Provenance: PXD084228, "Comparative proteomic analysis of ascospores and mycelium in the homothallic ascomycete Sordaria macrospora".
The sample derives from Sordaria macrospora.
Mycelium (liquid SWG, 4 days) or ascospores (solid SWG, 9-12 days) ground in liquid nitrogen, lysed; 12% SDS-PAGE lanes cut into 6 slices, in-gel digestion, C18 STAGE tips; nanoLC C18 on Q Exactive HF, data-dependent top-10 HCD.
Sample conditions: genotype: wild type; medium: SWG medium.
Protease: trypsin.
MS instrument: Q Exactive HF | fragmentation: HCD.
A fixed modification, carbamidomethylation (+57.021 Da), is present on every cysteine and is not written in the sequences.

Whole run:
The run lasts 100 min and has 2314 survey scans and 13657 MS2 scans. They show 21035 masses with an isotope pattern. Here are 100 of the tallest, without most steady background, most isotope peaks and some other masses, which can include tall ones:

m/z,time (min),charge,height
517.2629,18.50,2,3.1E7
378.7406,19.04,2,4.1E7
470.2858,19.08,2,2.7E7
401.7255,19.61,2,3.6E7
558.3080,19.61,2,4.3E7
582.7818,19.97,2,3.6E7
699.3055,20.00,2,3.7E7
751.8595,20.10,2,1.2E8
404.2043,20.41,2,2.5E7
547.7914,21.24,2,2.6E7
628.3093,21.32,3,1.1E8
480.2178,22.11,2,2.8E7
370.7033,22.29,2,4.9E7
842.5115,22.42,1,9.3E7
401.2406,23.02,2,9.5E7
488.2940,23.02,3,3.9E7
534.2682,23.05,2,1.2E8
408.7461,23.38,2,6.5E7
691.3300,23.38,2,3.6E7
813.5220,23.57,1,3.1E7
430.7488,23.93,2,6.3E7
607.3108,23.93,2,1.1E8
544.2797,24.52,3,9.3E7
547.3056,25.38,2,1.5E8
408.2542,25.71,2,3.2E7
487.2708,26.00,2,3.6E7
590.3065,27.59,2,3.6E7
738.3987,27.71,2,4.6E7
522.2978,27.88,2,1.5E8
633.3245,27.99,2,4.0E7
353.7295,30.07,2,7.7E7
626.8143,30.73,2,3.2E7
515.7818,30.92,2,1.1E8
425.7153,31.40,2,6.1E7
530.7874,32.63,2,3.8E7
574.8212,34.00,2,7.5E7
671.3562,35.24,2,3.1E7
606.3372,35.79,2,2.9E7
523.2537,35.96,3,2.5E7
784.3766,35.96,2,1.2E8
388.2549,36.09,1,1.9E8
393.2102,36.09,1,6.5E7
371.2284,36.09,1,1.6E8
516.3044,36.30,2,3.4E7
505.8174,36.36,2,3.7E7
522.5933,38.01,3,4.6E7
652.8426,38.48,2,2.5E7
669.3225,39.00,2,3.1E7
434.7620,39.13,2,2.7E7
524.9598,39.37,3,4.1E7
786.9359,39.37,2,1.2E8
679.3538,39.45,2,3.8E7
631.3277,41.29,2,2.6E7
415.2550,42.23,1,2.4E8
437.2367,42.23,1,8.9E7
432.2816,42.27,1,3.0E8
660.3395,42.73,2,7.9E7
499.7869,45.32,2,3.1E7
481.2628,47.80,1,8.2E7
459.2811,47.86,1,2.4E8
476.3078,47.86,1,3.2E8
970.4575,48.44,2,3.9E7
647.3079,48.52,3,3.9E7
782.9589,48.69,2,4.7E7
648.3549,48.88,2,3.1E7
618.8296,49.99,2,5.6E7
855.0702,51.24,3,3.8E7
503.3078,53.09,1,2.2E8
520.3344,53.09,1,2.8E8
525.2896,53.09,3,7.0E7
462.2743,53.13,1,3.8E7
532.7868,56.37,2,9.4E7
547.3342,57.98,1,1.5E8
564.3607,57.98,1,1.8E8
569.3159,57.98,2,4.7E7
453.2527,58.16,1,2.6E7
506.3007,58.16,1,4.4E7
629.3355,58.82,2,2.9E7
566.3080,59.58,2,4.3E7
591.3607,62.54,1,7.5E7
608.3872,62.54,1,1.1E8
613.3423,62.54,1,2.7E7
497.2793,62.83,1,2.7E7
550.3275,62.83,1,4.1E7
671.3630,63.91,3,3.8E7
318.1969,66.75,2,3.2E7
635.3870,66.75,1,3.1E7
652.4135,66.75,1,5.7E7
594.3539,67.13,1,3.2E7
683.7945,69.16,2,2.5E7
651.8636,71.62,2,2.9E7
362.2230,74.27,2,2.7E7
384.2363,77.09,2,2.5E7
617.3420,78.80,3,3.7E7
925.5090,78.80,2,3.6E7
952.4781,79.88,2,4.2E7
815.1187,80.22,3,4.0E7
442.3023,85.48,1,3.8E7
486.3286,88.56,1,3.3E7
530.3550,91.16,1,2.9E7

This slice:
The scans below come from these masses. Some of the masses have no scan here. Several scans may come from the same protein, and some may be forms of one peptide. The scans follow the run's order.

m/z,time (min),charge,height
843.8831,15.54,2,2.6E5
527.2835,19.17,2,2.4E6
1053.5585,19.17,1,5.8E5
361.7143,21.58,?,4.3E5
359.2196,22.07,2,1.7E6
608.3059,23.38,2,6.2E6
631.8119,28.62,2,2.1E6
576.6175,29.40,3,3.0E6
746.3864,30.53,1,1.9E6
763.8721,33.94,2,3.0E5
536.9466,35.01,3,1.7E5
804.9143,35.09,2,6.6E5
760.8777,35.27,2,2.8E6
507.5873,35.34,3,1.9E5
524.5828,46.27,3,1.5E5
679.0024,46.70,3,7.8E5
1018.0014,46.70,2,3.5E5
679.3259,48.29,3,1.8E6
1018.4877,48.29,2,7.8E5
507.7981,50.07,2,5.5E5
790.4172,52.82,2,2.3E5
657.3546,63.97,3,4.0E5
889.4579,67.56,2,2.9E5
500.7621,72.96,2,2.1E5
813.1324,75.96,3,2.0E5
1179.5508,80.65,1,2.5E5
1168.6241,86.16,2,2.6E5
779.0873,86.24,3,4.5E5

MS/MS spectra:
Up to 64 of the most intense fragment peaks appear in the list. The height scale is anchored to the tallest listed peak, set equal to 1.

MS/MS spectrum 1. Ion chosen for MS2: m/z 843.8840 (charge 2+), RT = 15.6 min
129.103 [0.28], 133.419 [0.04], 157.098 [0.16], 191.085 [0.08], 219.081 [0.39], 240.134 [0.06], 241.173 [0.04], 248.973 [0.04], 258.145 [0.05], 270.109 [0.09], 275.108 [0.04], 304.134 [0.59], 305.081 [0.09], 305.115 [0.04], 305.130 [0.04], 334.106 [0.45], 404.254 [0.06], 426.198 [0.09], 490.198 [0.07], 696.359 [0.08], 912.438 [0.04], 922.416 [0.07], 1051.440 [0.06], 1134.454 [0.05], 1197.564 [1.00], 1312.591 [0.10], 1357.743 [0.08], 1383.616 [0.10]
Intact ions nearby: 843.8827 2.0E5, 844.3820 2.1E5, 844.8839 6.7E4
Marked peaks:
404.254  y3
696.359  y5
912.438  y7
1197.564  y10
1312.591  y11
1383.616  y12
157.098  b2
304.134  b3
490.198  b5
258.145  y2-H2O
240.134  b3-CH4SO
426.198  b5-CH4SO
129.103  a2
191.085  M(+15.99)A-CO internal
219.081  M(+15.99)A internal
334.106  M(+15.99)AD internal
Best hit: GVM(+15.99)ADPSTSEYEKEK (99%)
From: Heat shock protein 60 (SMACR_02337, A0A8S8ZTK5)

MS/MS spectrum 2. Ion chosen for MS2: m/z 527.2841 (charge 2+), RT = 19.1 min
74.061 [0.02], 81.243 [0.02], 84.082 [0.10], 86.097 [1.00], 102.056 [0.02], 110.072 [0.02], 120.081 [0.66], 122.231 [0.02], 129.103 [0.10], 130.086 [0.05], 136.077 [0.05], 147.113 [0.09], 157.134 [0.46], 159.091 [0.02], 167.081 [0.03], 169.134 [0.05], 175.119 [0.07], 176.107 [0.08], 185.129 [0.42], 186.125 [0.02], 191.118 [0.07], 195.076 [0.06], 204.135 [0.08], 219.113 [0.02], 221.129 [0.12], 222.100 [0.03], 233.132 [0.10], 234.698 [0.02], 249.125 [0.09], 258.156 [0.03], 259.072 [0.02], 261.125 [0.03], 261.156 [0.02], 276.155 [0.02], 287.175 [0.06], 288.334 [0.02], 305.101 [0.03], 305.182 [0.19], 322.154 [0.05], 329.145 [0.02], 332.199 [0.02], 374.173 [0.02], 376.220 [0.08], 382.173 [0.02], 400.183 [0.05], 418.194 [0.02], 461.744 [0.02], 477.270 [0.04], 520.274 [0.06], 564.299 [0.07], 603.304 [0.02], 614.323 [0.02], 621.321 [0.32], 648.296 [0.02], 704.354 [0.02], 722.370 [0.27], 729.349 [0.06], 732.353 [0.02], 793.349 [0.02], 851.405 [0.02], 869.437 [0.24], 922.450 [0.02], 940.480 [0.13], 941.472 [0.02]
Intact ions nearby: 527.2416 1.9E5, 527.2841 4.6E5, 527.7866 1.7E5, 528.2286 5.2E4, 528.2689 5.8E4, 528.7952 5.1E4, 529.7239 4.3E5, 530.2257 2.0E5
Marked peaks:
147.113  y1
204.135  y2
305.182  y3
376.220  y4
477.270  y5
564.299  y6
621.321  y7
722.370  y8
869.437  y9
940.480  y10
185.129  b2
332.199  b3
129.103  y1-H2O
130.086  y1-NH3
186.125  y2-H2O
287.175  y3-H2O
704.354  y8-H2O
157.134  a2
191.118  AF-CO internal
219.113  AF internal
221.129  FT-CO internal
249.125  FT internal
74.061  T immonium
84.082  K-NH3 immonium
86.097  L/I immonium
120.081  F immonium
Best hit: IAFTGSTATGK (99%)
From: aldehyde dehydrogenase (NAD(+)) (SMACR_06449, A0A8S8ZH80)

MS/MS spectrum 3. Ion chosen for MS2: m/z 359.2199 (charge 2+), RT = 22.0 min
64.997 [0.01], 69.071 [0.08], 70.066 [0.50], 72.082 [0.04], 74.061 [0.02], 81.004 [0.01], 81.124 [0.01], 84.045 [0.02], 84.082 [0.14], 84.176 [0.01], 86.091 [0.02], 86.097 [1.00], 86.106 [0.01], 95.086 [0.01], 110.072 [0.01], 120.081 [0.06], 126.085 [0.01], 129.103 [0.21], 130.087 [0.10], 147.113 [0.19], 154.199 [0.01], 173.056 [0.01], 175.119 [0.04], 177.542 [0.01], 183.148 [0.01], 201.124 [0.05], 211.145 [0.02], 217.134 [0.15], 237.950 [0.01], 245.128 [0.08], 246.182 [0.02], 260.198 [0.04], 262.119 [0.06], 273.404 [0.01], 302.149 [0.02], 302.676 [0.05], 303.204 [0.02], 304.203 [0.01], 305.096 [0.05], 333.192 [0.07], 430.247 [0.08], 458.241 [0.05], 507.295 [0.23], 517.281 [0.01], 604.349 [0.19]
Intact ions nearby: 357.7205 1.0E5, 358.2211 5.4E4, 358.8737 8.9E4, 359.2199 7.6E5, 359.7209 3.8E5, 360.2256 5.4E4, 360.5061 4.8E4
Marked peaks:
147.113  y1
246.182  y2
303.204  y3
507.295  y5
604.349  y6
302.676  y6^2
211.145  b2
129.103  y1-H2O
130.087  y1-NH3
183.148  a2
217.134  PF-CO internal
245.128  PF internal
262.119  FGG internal
302.149  PFG internal
458.241  PFGGV internal
70.066  P immonium
72.082  V immonium
84.082  K-NH3 immonium
86.097  L/I immonium
120.081  F immonium
Best hit: IPFGGVK (95%)
From: aldehyde dehydrogenase (NAD(+)) (SMACR_06449, A0A8S8ZH80)

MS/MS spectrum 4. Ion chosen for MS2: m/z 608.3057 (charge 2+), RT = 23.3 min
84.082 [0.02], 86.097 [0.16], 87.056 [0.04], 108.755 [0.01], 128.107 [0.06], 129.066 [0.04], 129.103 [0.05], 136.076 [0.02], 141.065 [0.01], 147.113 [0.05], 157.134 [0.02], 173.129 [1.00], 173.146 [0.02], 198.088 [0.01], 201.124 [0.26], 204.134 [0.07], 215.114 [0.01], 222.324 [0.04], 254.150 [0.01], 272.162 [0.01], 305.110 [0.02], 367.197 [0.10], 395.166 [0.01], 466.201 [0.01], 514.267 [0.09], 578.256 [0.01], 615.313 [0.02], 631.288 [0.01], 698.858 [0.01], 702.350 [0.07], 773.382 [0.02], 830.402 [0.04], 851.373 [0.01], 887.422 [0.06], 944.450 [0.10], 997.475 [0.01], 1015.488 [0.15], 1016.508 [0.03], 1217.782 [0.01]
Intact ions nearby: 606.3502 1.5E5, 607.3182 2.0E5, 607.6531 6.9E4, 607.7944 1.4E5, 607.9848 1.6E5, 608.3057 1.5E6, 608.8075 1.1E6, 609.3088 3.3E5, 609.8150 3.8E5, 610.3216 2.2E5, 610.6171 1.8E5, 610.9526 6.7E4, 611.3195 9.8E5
Marked peaks: no ion series assigned
Best hit: not identified

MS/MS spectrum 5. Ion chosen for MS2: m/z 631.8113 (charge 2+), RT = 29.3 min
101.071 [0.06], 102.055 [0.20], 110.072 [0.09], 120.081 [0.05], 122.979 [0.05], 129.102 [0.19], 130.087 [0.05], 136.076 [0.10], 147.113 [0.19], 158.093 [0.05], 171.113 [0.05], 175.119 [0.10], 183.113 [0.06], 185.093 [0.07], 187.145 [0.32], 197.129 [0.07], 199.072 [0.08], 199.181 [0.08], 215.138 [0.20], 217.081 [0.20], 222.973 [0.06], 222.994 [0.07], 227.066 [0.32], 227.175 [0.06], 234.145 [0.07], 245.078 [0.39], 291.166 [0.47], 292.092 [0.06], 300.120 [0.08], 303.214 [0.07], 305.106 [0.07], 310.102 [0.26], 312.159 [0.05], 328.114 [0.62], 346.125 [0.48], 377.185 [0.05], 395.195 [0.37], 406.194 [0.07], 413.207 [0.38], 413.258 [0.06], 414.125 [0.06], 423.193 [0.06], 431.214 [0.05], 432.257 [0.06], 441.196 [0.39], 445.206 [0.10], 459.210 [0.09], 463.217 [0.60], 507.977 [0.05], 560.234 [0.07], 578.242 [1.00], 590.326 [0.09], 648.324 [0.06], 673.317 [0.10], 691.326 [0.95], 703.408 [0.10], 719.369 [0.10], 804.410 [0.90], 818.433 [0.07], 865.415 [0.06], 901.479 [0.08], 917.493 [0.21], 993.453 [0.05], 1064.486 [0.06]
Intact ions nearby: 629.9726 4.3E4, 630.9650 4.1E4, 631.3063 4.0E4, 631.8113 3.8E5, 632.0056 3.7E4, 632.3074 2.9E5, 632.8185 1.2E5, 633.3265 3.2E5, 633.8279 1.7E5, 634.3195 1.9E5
Marked peaks:
147.113  y1
234.145  y2
291.166  y3
406.194  y4
463.217  y5
578.242  y6
691.326  y7
804.410  y8
917.493  y9
245.078  b2
346.125  b3
459.210  b4
129.102  y1-H2O
130.087  y1-NH3
445.206  y5-H2O
560.234  y6-H2O
673.317  y7-H2O
227.066  b2-H2O
328.114  b3-H2O
441.196  b4-H2O
102.055  a1
217.081  a2
431.214  a4
187.145  TI-CO internal
197.129  TI-H2O internal
199.181  II-CO internal
215.138  TI internal
227.175  II internal
Best hit: EDTIILN(+0.98)GDGSK (99%)
From: Heat shock protein 60 (SMACR_02337, A0A8S8ZTK5)

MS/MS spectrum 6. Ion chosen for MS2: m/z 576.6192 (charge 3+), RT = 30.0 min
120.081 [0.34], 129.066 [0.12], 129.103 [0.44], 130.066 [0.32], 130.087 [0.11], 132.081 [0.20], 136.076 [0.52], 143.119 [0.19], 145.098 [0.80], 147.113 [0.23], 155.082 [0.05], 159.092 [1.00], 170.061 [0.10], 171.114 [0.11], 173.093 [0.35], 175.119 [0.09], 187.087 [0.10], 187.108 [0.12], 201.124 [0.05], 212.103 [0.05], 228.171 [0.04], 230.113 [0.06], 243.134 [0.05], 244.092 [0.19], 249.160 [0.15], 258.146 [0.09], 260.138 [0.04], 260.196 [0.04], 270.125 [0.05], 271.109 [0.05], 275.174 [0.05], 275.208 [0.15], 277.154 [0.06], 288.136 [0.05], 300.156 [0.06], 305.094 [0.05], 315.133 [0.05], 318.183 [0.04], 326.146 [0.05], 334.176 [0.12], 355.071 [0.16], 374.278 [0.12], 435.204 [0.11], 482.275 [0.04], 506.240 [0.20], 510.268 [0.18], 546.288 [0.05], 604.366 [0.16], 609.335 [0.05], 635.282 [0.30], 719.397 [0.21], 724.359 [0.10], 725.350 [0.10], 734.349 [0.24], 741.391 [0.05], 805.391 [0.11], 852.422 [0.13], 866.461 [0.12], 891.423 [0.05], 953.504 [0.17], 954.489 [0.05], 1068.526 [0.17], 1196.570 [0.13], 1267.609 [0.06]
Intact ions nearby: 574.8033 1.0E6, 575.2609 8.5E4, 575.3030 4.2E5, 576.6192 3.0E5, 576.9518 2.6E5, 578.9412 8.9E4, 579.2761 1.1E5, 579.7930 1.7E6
Marked peaks:
147.113  y1
275.174  y2
435.204  y3
506.240  y4
635.282  y5
734.349  y6
805.391  y7
510.268  b5
609.335  b6
724.359  b7
852.422  b8
129.103  y1-H2O
130.087  y1-NH3
258.146  y2-NH3
482.275  a5
Best hit: APNNIVDQAAVEACQK (99%)
From: Histone acetyltransferase type B catalytic subunit (SMACR_08892, A0A8S9A613)

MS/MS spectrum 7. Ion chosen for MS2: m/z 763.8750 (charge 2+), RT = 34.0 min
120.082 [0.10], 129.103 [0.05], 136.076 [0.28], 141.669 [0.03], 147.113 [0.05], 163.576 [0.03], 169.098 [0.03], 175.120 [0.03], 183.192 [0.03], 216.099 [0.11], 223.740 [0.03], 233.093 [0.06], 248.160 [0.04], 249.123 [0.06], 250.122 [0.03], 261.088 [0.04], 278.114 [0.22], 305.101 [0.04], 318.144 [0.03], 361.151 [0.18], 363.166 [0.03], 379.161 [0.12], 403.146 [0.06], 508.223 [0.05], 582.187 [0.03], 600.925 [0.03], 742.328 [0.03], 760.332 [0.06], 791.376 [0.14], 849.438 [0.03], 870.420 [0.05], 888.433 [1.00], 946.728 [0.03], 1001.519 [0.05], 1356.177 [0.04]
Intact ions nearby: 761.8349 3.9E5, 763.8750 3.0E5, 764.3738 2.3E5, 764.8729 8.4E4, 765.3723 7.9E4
Marked peaks:
147.113  y1
791.376  y7
888.433  y8
1001.519  y9
278.114  b2
379.161  b3
129.103  y1-H2O
870.420  y8-H2O
261.088  b2-NH3
361.151  b3-H2O
508.223  b4-H2O
250.122  a2
216.099  NT internal
249.123  TF internal
363.166  NTF internal
120.082  F immonium
136.076  Y immonium
Best hit: YNTFLPPTETESK (99%)
From: Histone acetyltransferase type B catalytic subunit (SMACR_08892, A0A8S9A613)

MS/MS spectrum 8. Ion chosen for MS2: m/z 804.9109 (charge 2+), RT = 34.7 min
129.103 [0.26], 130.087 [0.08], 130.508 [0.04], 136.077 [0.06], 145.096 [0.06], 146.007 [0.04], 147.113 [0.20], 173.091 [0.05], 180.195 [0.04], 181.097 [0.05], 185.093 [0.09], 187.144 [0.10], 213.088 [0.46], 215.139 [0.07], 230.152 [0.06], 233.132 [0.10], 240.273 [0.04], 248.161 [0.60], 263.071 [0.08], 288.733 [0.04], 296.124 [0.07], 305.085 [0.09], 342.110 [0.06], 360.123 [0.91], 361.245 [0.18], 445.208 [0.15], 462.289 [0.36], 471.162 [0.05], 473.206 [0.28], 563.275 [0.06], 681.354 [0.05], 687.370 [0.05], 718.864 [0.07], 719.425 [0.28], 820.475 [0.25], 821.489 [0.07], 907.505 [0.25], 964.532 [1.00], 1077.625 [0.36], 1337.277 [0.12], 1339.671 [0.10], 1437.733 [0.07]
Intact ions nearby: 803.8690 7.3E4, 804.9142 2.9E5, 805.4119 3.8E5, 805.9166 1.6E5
Marked peaks:
147.113  y1
248.161  y2
361.245  y3
462.289  y4
719.425  y7
820.475  y8
907.505  y9
964.532  y10
1077.625  y11
1339.671  y13
718.864  y14^2
173.091  b2
129.103  y1-H2O
130.087  y1-NH3
230.152  y2-H2O
145.096  a2
185.093  PD-CO internal
187.144  IT-CO internal
213.088  PD internal
215.139  IT internal
263.071  DM(+15.99) internal
360.123  PDM(+15.99) internal
473.206  PDM(+15.99)L internal
Best hit: ATPDM(+15.99)LGSTGSITITK (99%)
From: Heat shock protein 60 (SMACR_02337, A0A8S8ZTK5)

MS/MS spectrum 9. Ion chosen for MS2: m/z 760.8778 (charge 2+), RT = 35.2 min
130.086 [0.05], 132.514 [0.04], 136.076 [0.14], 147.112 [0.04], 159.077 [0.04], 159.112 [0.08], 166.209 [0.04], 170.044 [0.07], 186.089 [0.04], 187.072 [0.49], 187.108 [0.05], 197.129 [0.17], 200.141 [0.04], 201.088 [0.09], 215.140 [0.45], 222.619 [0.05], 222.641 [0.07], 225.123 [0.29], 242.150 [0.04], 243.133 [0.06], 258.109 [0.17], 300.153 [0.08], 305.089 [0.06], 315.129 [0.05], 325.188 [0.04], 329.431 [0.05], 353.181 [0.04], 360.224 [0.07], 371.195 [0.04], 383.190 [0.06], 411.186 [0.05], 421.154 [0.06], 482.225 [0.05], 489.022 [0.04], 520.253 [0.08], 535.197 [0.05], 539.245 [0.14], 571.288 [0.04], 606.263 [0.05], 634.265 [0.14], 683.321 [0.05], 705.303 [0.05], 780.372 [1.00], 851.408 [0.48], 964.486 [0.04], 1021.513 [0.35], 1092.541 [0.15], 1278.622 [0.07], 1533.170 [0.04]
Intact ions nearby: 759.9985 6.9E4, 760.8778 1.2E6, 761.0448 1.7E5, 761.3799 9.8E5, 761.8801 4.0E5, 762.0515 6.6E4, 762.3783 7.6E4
Marked peaks:
147.112  y1
360.224  y3
520.253  y4
683.321  y5
780.372  y6
851.408  y7
964.486  y8
1021.513  y9
1092.541  y10
1278.622  y12
243.133  b2
300.153  b3
130.086  y1-NH3
225.123  b2-H2O
411.186  b4-H2O
482.225  b5-H2O
539.245  b6-H2O
215.140  a2
159.077  GE-CO internal
187.072  GE internal
201.088  EA internal
242.150  AGL internal
258.109  GEA internal
315.129  GEAG internal
421.154  PYC internal
535.197  PYCN internal
634.265  PYCNV internal
136.076  Y immonium
Best hit: ELGEAGLAPYCNVK (99%)
From: aldehyde dehydrogenase (NAD(+)) (SMACR_06449, A0A8S8ZH80)

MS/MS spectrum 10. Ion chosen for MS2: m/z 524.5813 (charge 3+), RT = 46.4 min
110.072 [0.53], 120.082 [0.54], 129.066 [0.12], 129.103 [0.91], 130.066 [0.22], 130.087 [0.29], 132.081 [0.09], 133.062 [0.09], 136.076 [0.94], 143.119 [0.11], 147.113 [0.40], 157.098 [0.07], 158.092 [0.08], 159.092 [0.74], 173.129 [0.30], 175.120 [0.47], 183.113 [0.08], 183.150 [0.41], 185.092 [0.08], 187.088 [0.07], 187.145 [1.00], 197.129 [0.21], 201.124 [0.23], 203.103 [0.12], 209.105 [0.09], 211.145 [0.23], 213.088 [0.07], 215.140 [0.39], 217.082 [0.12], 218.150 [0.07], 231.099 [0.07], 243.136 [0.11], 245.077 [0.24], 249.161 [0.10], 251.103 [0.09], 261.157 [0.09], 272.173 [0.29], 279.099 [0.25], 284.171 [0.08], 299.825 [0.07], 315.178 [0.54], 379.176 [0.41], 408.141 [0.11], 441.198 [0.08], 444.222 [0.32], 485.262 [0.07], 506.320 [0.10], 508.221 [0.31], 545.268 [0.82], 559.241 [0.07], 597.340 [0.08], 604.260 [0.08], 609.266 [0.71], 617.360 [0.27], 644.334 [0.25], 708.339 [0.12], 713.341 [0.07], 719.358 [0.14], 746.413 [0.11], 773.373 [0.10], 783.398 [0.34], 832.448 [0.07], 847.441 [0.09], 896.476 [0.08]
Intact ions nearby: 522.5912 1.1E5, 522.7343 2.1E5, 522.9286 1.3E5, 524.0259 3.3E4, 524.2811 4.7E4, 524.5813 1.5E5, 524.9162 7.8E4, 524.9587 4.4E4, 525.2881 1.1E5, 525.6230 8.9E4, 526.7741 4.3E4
Marked peaks:
175.120  y1
379.176  y3
508.221  y4
609.266  y5
708.339  y6
215.140  b2
158.092  y1-NH3
315.178  y3-CH4SO
444.222  y4-CH4SO
545.268  y5-CH4SO
197.129  b2-H2O
604.260  b5-H2O
187.145  a2
408.141  YDE internal
136.076  Y immonium
Best hit: TLYDELEVTEGM(+15.99)R (99%)
From: Heat shock protein 60 (SMACR_02337, A0A8S8ZTK5)

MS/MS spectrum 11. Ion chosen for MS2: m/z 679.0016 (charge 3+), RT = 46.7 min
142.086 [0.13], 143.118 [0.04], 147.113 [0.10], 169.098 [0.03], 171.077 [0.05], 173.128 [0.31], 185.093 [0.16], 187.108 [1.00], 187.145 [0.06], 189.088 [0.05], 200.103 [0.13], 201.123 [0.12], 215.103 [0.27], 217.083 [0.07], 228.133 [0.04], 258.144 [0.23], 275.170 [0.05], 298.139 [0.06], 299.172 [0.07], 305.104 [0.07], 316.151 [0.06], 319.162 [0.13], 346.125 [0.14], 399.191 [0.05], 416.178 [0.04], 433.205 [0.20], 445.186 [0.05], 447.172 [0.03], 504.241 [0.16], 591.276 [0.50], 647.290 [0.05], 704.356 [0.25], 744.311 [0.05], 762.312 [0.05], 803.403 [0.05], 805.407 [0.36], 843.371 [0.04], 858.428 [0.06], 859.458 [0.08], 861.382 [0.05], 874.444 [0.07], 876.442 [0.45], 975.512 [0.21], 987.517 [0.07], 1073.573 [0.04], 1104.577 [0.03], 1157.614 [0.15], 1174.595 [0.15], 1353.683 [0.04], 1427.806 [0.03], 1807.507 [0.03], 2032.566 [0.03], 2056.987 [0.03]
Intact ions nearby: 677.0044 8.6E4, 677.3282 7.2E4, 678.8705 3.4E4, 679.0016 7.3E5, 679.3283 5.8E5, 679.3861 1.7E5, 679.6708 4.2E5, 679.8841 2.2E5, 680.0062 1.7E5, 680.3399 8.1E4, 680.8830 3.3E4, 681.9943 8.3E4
Marked peaks:
147.113  y1
319.162  y3
433.205  y4
504.241  y5
591.276  y6
704.356  y7
805.407  y8
876.442  y9
975.512  y10
1174.595  y12
215.103  b2
316.151  b3
762.312  b7
861.382  b8
416.178  y4-NH3
858.428  y9-H2O
298.139  b3-H2O
399.191  b4-H2O
744.311  b7-H2O
843.371  b8-H2O
187.108  a2
171.077  TS-H2O internal
173.128  VT-CO internal
189.088  TS internal
200.103  AQ internal
201.123  VT internal
217.083  SE internal
228.133  QV internal
299.172  VAQ internal
346.125  SEE internal
447.172  TSEE internal
Best hit: DVTTSEEVAQVATISANGDK (99%)
From: Heat shock protein 60 (SMACR_02337, A0A8S8ZTK5)

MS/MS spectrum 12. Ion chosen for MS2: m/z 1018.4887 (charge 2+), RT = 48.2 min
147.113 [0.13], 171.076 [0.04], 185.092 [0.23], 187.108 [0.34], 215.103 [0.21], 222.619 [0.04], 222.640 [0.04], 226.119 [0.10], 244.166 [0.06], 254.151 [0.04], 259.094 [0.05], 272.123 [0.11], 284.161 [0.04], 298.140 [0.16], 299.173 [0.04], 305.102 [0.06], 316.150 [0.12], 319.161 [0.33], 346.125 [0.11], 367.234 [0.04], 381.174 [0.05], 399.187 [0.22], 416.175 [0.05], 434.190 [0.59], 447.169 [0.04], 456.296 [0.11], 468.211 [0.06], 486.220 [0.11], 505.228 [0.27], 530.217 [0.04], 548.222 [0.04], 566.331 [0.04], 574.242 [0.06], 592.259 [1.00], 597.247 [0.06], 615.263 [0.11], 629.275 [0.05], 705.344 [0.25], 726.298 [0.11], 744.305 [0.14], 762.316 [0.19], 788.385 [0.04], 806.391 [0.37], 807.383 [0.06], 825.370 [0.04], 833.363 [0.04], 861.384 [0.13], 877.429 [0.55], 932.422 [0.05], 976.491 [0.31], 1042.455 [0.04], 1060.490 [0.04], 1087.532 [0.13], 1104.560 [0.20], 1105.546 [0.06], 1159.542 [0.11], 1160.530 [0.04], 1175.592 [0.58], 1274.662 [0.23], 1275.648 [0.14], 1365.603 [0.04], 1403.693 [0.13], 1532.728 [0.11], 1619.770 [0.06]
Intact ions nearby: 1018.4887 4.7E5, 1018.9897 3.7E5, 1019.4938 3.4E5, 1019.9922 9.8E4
Compared with scan 11, this peptide measures about 0.98 Da heavier. Recurring here: scan 11's b2, b3, b7, b8, y1 and y3. Shifted by that mass: that scan's y4 to 434.190, y5 to 505.228, y6 to 592.259, y7 to 705.344, y8 to 806.391.
Marked peaks:
147.113  y1
319.161  y3
434.190  y4
505.228  y5
592.259  y6
705.344  y7
806.391  y8
877.429  y9
976.491  y10
1104.560  y11
1175.592  y12
1274.662  y13
1403.693  y14
1532.728  y15
1619.770  y16
215.103  b2
316.150  b3
762.316  b7
861.384  b8
932.422  b9
1060.490  b10
1159.542  b11
416.175  y4-H2O
574.242  y6-H2O
788.385  y8-H2O
1087.532  y11-NH3
298.140  b3-H2O
399.187  b4-H2O
486.220  b5-H2O
615.263  b6-H2O
744.305  b7-H2O
187.108  a2
259.094  EE internal
299.173  VAQ internal
346.125  SEE internal
Best hit: DVTTSEEVAQVATISAN(+0.98)GDK (99%)
From: Heat shock protein 60 (SMACR_02337, A0A8S8ZTK5)

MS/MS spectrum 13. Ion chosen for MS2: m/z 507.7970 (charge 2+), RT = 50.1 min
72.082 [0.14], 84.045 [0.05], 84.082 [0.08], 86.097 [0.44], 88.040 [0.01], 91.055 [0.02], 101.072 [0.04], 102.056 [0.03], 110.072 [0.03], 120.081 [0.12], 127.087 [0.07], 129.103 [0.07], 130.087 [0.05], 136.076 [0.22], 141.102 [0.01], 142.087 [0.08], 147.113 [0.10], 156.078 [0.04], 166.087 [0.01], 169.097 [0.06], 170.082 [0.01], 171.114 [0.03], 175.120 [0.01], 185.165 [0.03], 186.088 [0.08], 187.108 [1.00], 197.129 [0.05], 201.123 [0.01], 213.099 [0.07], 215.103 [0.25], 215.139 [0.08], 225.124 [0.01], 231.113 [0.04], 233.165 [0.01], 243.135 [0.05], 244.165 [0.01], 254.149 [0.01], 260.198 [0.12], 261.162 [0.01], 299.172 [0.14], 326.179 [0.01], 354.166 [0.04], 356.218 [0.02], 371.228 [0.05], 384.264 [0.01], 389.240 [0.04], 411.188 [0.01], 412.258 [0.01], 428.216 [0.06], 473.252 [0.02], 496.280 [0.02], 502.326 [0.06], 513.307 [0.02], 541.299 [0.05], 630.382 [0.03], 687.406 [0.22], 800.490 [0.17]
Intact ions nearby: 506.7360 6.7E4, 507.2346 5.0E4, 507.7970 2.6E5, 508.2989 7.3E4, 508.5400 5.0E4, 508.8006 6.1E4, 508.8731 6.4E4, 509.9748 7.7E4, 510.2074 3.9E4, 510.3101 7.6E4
Marked peaks:
147.113  y1
260.198  y2
389.240  y3
502.326  y4
630.382  y5
687.406  y6
800.490  y7
215.103  b2
129.103  y1-H2O
130.087  y1-NH3
371.228  y3-H2O
88.040  a1
187.108  a2
171.114  LG internal
186.088  GQ internal
215.139  LE-CO internal
225.124  LE-H2O internal
243.135  LE internal
299.172  LGQ internal
356.218  LEL internal
412.258  LGQL internal
428.216  GQLE internal
72.082  V immonium
84.045  E-H2O immonium
84.082  K-NH3 immonium
86.097  L/I immonium
101.072  Q immonium
102.056  E immonium
Best hit: DVLGQLELK (99%)
From: Histone acetyltransferase type B catalytic subunit (SMACR_08892, A0A8S9A613)

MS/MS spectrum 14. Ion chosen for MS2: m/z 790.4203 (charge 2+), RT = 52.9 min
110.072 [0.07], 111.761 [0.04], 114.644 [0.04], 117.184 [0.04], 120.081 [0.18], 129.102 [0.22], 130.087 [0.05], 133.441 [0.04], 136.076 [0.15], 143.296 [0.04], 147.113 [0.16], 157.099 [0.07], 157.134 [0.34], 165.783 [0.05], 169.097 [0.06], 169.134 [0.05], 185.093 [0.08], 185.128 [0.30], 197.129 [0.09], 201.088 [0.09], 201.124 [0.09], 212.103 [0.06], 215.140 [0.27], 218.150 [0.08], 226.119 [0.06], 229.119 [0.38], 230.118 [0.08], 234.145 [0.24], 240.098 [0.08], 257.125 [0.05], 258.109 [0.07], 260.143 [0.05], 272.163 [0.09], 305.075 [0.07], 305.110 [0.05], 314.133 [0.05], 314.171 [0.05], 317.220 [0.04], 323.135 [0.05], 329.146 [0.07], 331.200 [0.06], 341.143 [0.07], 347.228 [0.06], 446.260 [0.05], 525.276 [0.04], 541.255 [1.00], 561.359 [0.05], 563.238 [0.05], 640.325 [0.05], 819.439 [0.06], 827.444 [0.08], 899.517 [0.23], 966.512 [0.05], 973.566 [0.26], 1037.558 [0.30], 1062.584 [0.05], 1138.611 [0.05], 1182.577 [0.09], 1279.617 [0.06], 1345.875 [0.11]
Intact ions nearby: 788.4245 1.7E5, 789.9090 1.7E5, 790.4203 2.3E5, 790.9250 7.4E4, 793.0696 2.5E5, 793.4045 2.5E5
Marked peaks:
147.113  y1
218.150  y2
317.220  y3
827.444  y7
1037.558  y9
1138.611  y10
185.128  b2
314.171  b3
640.325  b6
129.102  y1-H2O
130.087  y1-NH3
201.124  y2-NH3
973.566  y9-CH4SO
525.276  b5-H2O
157.134  a2
329.146  AEQ internal
136.076  Y immonium
Best hit: LAEQTPLSM(+15.99)LYVAK (90%)
From: aldehyde dehydrogenase (NAD(+)) (SMACR_06449, A0A8S8ZH80)

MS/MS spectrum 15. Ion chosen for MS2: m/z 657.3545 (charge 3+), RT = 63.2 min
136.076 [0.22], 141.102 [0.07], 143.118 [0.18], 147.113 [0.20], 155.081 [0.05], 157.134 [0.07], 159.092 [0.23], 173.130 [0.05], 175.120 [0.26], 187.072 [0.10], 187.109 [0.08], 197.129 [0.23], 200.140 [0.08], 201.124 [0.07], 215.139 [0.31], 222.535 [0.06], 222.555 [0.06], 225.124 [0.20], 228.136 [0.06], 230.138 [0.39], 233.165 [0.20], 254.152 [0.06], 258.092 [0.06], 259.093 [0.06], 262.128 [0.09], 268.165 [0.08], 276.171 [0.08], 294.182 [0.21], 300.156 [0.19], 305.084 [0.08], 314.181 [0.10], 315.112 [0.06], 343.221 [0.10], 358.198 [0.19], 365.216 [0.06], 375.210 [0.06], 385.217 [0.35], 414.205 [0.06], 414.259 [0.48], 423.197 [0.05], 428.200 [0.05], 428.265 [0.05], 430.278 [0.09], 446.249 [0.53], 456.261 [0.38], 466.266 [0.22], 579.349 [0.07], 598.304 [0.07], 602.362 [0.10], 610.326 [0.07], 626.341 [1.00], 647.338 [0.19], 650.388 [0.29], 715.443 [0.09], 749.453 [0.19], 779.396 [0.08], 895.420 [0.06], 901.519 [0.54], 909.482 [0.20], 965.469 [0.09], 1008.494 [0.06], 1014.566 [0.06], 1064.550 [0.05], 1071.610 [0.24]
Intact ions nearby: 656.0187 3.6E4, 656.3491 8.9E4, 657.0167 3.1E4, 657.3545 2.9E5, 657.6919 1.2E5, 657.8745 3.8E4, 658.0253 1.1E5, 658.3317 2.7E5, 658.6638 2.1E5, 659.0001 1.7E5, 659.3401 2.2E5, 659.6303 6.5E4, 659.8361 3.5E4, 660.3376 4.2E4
Marked peaks:
147.113  y1
294.182  y2
365.216  y3
466.266  y4
579.349  y5
650.388  y6
749.453  y7
909.482  y8
647.338  b5
276.171  y2-H2O
225.124  y4-NH3^2
446.249  y8-H2O^2
233.165  a2
315.112  GPC internal
Best hit: IFKEEIFGPCVAITAFK (99%)
From: aldehyde dehydrogenase (NAD(+)) (SMACR_06449, A0A8S8ZH80)
Likely co-fragmented peptide: HAVDIGTGSGLWAIDFADK, 3+, precursor 658.33. Ions: b4 423.197, y7 779.396, b10 895.420, y8 965.469

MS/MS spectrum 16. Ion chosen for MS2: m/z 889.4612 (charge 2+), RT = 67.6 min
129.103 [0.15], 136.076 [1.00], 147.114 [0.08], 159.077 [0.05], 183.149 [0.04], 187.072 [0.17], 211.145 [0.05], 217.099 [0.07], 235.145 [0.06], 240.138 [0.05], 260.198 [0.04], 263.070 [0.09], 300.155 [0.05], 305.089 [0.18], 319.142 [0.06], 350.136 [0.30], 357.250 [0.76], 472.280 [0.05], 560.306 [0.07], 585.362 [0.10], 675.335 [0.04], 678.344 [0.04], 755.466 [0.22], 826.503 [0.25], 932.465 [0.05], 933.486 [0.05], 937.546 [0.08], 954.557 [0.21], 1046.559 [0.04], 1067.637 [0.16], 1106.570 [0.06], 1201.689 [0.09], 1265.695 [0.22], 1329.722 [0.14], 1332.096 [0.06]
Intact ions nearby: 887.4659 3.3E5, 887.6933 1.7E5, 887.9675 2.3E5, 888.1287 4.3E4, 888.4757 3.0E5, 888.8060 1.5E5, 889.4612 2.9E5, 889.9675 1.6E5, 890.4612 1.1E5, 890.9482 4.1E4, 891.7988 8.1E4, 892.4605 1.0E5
Marked peaks:
147.114  y1
260.198  y2
357.250  y3
472.280  y4
585.362  y5
755.466  y7
826.503  y8
954.557  y9
1067.637  y10
1329.722  y12
187.072  b2
350.136  b3
129.103  y1-H2O
937.546  y9-NH3
159.077  a2
183.149  PL-CO internal
211.145  PL internal
263.070  DM(+15.99) internal
136.076  Y immonium
Best hit: GEYVDM(+15.99)IQAGILDPLK (99%)
From: Heat shock protein 60 (SMACR_02337, A0A8S8ZTK5)

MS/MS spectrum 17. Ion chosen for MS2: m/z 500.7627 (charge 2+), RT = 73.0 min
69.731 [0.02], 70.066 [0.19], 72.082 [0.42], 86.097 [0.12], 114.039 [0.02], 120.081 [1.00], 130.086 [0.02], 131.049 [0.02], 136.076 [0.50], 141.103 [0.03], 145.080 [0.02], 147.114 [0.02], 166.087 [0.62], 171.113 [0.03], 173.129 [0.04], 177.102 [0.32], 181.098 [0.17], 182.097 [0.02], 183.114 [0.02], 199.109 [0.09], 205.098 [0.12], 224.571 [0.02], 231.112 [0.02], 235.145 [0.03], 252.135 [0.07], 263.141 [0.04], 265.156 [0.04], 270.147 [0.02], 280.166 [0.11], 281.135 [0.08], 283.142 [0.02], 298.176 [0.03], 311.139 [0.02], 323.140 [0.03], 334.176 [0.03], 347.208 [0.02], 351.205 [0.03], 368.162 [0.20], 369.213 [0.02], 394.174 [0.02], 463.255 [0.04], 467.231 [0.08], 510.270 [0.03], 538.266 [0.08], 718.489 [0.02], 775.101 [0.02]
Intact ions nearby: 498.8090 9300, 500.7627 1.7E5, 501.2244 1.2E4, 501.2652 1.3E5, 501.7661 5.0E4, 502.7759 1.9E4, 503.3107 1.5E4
Marked peaks:
166.087  y1
265.156  y2
463.255  y4
205.098  b2
368.162  b3
467.231  b4
538.266  b5
177.102  a2
510.270  a5
171.113  VA internal
181.098  PT-H2O internal
199.109  PT internal
235.145  YV-CO internal
252.135  APT-H2O internal
263.141  YV internal
270.147  APT internal
280.166  PTV-H2O internal
283.142  FY-CO internal
298.176  PTV internal
311.139  FY internal
334.176  YVA internal
369.213  VAPT internal
70.066  P immonium
72.082  V immonium
120.081  F immonium
136.076  Y immonium
Best hit: GFYVAPTVF (99%)
From: aldehyde dehydrogenase (NAD(+)) (SMACR_06449, A0A8S8ZH80)

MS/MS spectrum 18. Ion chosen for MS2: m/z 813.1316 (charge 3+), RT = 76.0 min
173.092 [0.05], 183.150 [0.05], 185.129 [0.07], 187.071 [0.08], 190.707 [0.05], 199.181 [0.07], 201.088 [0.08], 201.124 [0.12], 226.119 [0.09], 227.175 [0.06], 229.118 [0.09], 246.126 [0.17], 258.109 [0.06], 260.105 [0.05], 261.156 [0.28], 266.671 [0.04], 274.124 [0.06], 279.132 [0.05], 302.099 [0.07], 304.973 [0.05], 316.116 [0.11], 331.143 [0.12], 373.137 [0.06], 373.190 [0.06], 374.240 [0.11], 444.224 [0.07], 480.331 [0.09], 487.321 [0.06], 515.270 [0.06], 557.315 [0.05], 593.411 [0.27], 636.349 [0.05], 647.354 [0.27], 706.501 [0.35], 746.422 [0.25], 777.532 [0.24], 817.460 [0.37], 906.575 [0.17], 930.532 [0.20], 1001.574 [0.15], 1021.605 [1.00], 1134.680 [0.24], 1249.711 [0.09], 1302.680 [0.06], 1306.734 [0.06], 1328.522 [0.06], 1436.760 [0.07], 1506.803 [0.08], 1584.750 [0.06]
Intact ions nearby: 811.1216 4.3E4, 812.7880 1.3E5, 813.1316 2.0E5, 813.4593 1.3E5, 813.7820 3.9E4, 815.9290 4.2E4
Marked peaks:
261.156  y2
374.240  y3
487.321  y4
647.354  y5
746.422  y6
817.460  y7
930.532  y8
1001.574  y9
1302.680  y12
480.331  b4
593.411  b5
706.501  b6
777.532  b7
906.575  b8
1021.605  b9
1134.680  b10
1249.711  b11
1306.734  b12
1506.803  b14
173.092  AE-CO internal
185.129  IA internal
187.071  GE internal
199.181  LI-CO internal
201.088  AE internal
201.124  DI-CO internal
227.175  LI internal
229.118  DI internal
246.126  CI-CO internal
258.109  GEA internal
260.105  VC internal
274.124  CI internal
302.099  DGE internal
316.116  AED internal
331.143  AVC internal
373.137  DGEA internal
373.190  VCI internal
444.224  LAVC internal
Best hit: RPLIIIAEDIDGEALAVCILNK isolated at M+1 (99%)
From: Heat shock protein 60 (SMACR_02337, A0A8S8ZTK5)

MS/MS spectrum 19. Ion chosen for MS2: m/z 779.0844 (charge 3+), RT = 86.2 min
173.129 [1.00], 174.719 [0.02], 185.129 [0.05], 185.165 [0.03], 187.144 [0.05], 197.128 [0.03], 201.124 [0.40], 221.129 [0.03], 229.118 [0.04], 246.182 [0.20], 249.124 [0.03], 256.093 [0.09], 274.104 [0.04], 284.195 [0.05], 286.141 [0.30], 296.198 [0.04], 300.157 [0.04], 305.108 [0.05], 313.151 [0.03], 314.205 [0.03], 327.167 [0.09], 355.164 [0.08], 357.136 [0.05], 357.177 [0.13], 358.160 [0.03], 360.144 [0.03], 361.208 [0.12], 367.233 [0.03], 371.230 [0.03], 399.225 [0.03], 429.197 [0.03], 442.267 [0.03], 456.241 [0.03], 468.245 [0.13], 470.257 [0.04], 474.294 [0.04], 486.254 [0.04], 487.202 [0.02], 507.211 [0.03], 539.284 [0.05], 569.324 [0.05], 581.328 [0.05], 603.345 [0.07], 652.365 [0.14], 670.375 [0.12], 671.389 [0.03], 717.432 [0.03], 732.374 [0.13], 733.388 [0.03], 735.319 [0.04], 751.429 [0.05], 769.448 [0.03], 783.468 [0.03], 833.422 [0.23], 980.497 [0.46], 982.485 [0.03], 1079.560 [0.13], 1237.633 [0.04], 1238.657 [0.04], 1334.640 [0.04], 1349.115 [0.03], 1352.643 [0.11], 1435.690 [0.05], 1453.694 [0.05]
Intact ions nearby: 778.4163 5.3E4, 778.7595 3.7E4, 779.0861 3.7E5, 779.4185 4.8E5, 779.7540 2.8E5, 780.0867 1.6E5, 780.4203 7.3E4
Marked peaks:
246.182  y2
361.208  y3
474.294  y4
603.345  y5
732.374  y6
833.422  y7
980.497  y8
1079.560  y9
1237.633  y11
1352.643  y12
1453.694  y13
201.124  b2
314.205  b3
371.230  b4
486.254  b5
670.375  b7
769.448  b8
1334.640  y12-H2O
1435.690  y13-H2O
296.198  b3-H2O
468.245  b5-H2O
581.328  b6-H2O
652.365  b7-H2O
751.429  b8-H2O
1238.657  b13-H2O
173.129  a2
185.129  LA internal
221.129  FT-CO internal
229.118  DL internal
249.124  FT internal
256.093  TN(+0.98)G-H2O internal
274.104  TN(+0.98)G internal
284.195  ILG internal
286.141  LGD internal
300.157  DLA internal
357.177  GDLA internal
358.160  ELD internal
399.225  ILGD internal
487.202  EELD internal
507.211  FTEE internal
Best hit: SILGDLAVLTN(+0.98)GTVFTEELDVK (90%)
From: Heat shock protein 60 (SMACR_02337, A0A8S8ZTK5)

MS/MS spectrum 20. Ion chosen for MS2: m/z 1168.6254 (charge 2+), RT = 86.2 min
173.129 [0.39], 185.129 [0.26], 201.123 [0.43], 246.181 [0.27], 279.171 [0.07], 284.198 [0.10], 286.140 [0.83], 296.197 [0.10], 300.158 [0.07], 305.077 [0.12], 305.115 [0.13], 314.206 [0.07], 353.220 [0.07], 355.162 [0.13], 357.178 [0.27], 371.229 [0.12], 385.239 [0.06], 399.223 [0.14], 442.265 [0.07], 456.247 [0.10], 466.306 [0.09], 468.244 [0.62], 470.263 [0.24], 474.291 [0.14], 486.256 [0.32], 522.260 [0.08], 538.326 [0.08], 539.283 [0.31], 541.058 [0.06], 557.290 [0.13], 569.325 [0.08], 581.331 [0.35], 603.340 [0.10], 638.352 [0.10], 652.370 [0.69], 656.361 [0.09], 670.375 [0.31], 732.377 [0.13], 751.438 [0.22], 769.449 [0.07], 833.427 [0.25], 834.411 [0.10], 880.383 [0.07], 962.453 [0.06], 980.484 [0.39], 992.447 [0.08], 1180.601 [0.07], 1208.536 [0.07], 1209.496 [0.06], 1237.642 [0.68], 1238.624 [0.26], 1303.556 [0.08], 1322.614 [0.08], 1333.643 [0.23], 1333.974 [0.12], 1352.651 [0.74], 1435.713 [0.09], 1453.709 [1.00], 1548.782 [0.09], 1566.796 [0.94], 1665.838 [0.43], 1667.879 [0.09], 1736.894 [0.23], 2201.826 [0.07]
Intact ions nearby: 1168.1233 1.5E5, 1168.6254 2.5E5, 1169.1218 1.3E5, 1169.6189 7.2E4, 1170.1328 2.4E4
Marked peaks:
246.181  y2
474.291  y4
603.340  y5
732.377  y6
833.427  y7
980.484  y8
1180.601  y10
1237.642  y11
1352.651  y12
1453.709  y13
1566.796  y14
1665.838  y15
1736.894  y16
201.123  b2
314.206  b3
371.229  b4
486.256  b5
670.375  b7
769.449  b8
1435.713  y13-H2O
1548.782  y14-H2O
296.197  b3-H2O
353.220  b4-H2O
468.244  b5-H2O
581.331  b6-H2O
652.370  b7-H2O
751.438  b8-H2O
173.129  a2
185.129  LA internal
284.198  ILG internal
286.140  LGD internal
357.178  GDLA internal
399.223  ILGD internal
Best hit: SILGDLAVLTN(+0.98)GTVFTEELDVK isolated at M+1 (90%)
From: Heat shock protein 60 (SMACR_02337, A0A8S8ZTK5)

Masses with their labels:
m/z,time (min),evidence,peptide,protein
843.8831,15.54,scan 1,GVM(+15.99)ADPSTSEYEKEK,Heat shock protein 60 (A0A8S8ZTK5)
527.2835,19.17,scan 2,IAFTGSTATGK,aldehyde dehydrogenase (NAD(+)) (A0A8S8ZH80)
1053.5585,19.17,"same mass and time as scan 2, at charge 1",IAFTGSTATGK,aldehyde dehydrogenase (NAD(+)) (A0A8S8ZH80)
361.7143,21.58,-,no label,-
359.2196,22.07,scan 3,IPFGGVK,aldehyde dehydrogenase (NAD(+)) (A0A8S8ZH80)
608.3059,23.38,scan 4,no label,-
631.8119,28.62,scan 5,EDTIILN(+0.98)GDGSK,Heat shock protein 60 (A0A8S8ZTK5)
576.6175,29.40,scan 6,APNNIVDQAAVEACQK,Histone acetyltransferase type B catalytic subunit (A0A8S9A613)
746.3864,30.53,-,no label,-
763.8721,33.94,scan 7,YNTFLPPTETESK,Histone acetyltransferase type B catalytic subunit (A0A8S9A613)
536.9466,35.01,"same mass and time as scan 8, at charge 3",ATPDM(+15.99)LGSTGSITITK,Heat shock protein 60 (A0A8S8ZTK5)
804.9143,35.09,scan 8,ATPDM(+15.99)LGSTGSITITK,Heat shock protein 60 (A0A8S8ZTK5)
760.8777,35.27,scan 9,ELGEAGLAPYCNVK,aldehyde dehydrogenase (NAD(+)) (A0A8S8ZH80)
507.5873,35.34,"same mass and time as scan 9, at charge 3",ELGEAGLAPYCNVK,aldehyde dehydrogenase (NAD(+)) (A0A8S8ZH80)
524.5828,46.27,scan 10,TLYDELEVTEGM(+15.99)R,Heat shock protein 60 (A0A8S8ZTK5)
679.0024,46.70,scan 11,DVTTSEEVAQVATISANGDK,Heat shock protein 60 (A0A8S8ZTK5)
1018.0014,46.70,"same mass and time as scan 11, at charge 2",DVTTSEEVAQVATISANGDK,Heat shock protein 60 (A0A8S8ZTK5)
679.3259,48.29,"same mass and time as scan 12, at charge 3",DVTTSEEVAQVATISAN(+0.98)GDK,Heat shock protein 60 (A0A8S8ZTK5)
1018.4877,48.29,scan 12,DVTTSEEVAQVATISAN(+0.98)GDK,Heat shock protein 60 (A0A8S8ZTK5)
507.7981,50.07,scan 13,DVLGQLELK,Histone acetyltransferase type B catalytic subunit (A0A8S9A613)
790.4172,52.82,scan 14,LAEQTPLSM(+15.99)LYVAK,aldehyde dehydrogenase (NAD(+)) (A0A8S8ZH80)
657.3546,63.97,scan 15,IFKEEIFGPCVAITAFK,aldehyde dehydrogenase (NAD(+)) (A0A8S8ZH80)
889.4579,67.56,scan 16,GEYVDM(+15.99)IQAGILDPLK,Heat shock protein 60 (A0A8S8ZTK5)
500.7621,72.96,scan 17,GFYVAPTVF,aldehyde dehydrogenase (NAD(+)) (A0A8S8ZH80)
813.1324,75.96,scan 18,RPLIIIAEDIDGEALAVCILNK isolated at M+1,Heat shock protein 60 (A0A8S8ZTK5)
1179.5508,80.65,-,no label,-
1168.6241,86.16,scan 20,SILGDLAVLTN(+0.98)GTVFTEELDVK isolated at M+1,Heat shock protein 60 (A0A8S8ZTK5)
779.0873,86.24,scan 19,SILGDLAVLTN(+0.98)GTVFTEELDVK,Heat shock protein 60 (A0A8S8ZTK5)

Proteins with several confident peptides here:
- Scans 1, 5, 8, 10, 11, 12, 16, 18, 19 and 20: 8 peptides of Heat shock protein 60 (SMACR_02337, A0A8S8ZTK5). These scans cover residues 160-179, 205-217, 268-289, 310-331, 335-362, 374-388 and 511-526 of its 574 residues.
- Scans 2, 3, 9, 14, 15 and 17: 6 peptides of aldehyde dehydrogenase (NAD(+)) (SMACR_06449, A0A8S8ZH80). These scans cover residues 239-252, 287-297, 426-434, 443-459, 511-517 and 524-537 of its 545 residues.
- Scans 6, 7 and 13: 3 peptides of Histone acetyltransferase type B catalytic subunit (SMACR_08892, A0A8S9A613). These scans cover residues 209-221, 325-340 and 421-429 of its 505 residues.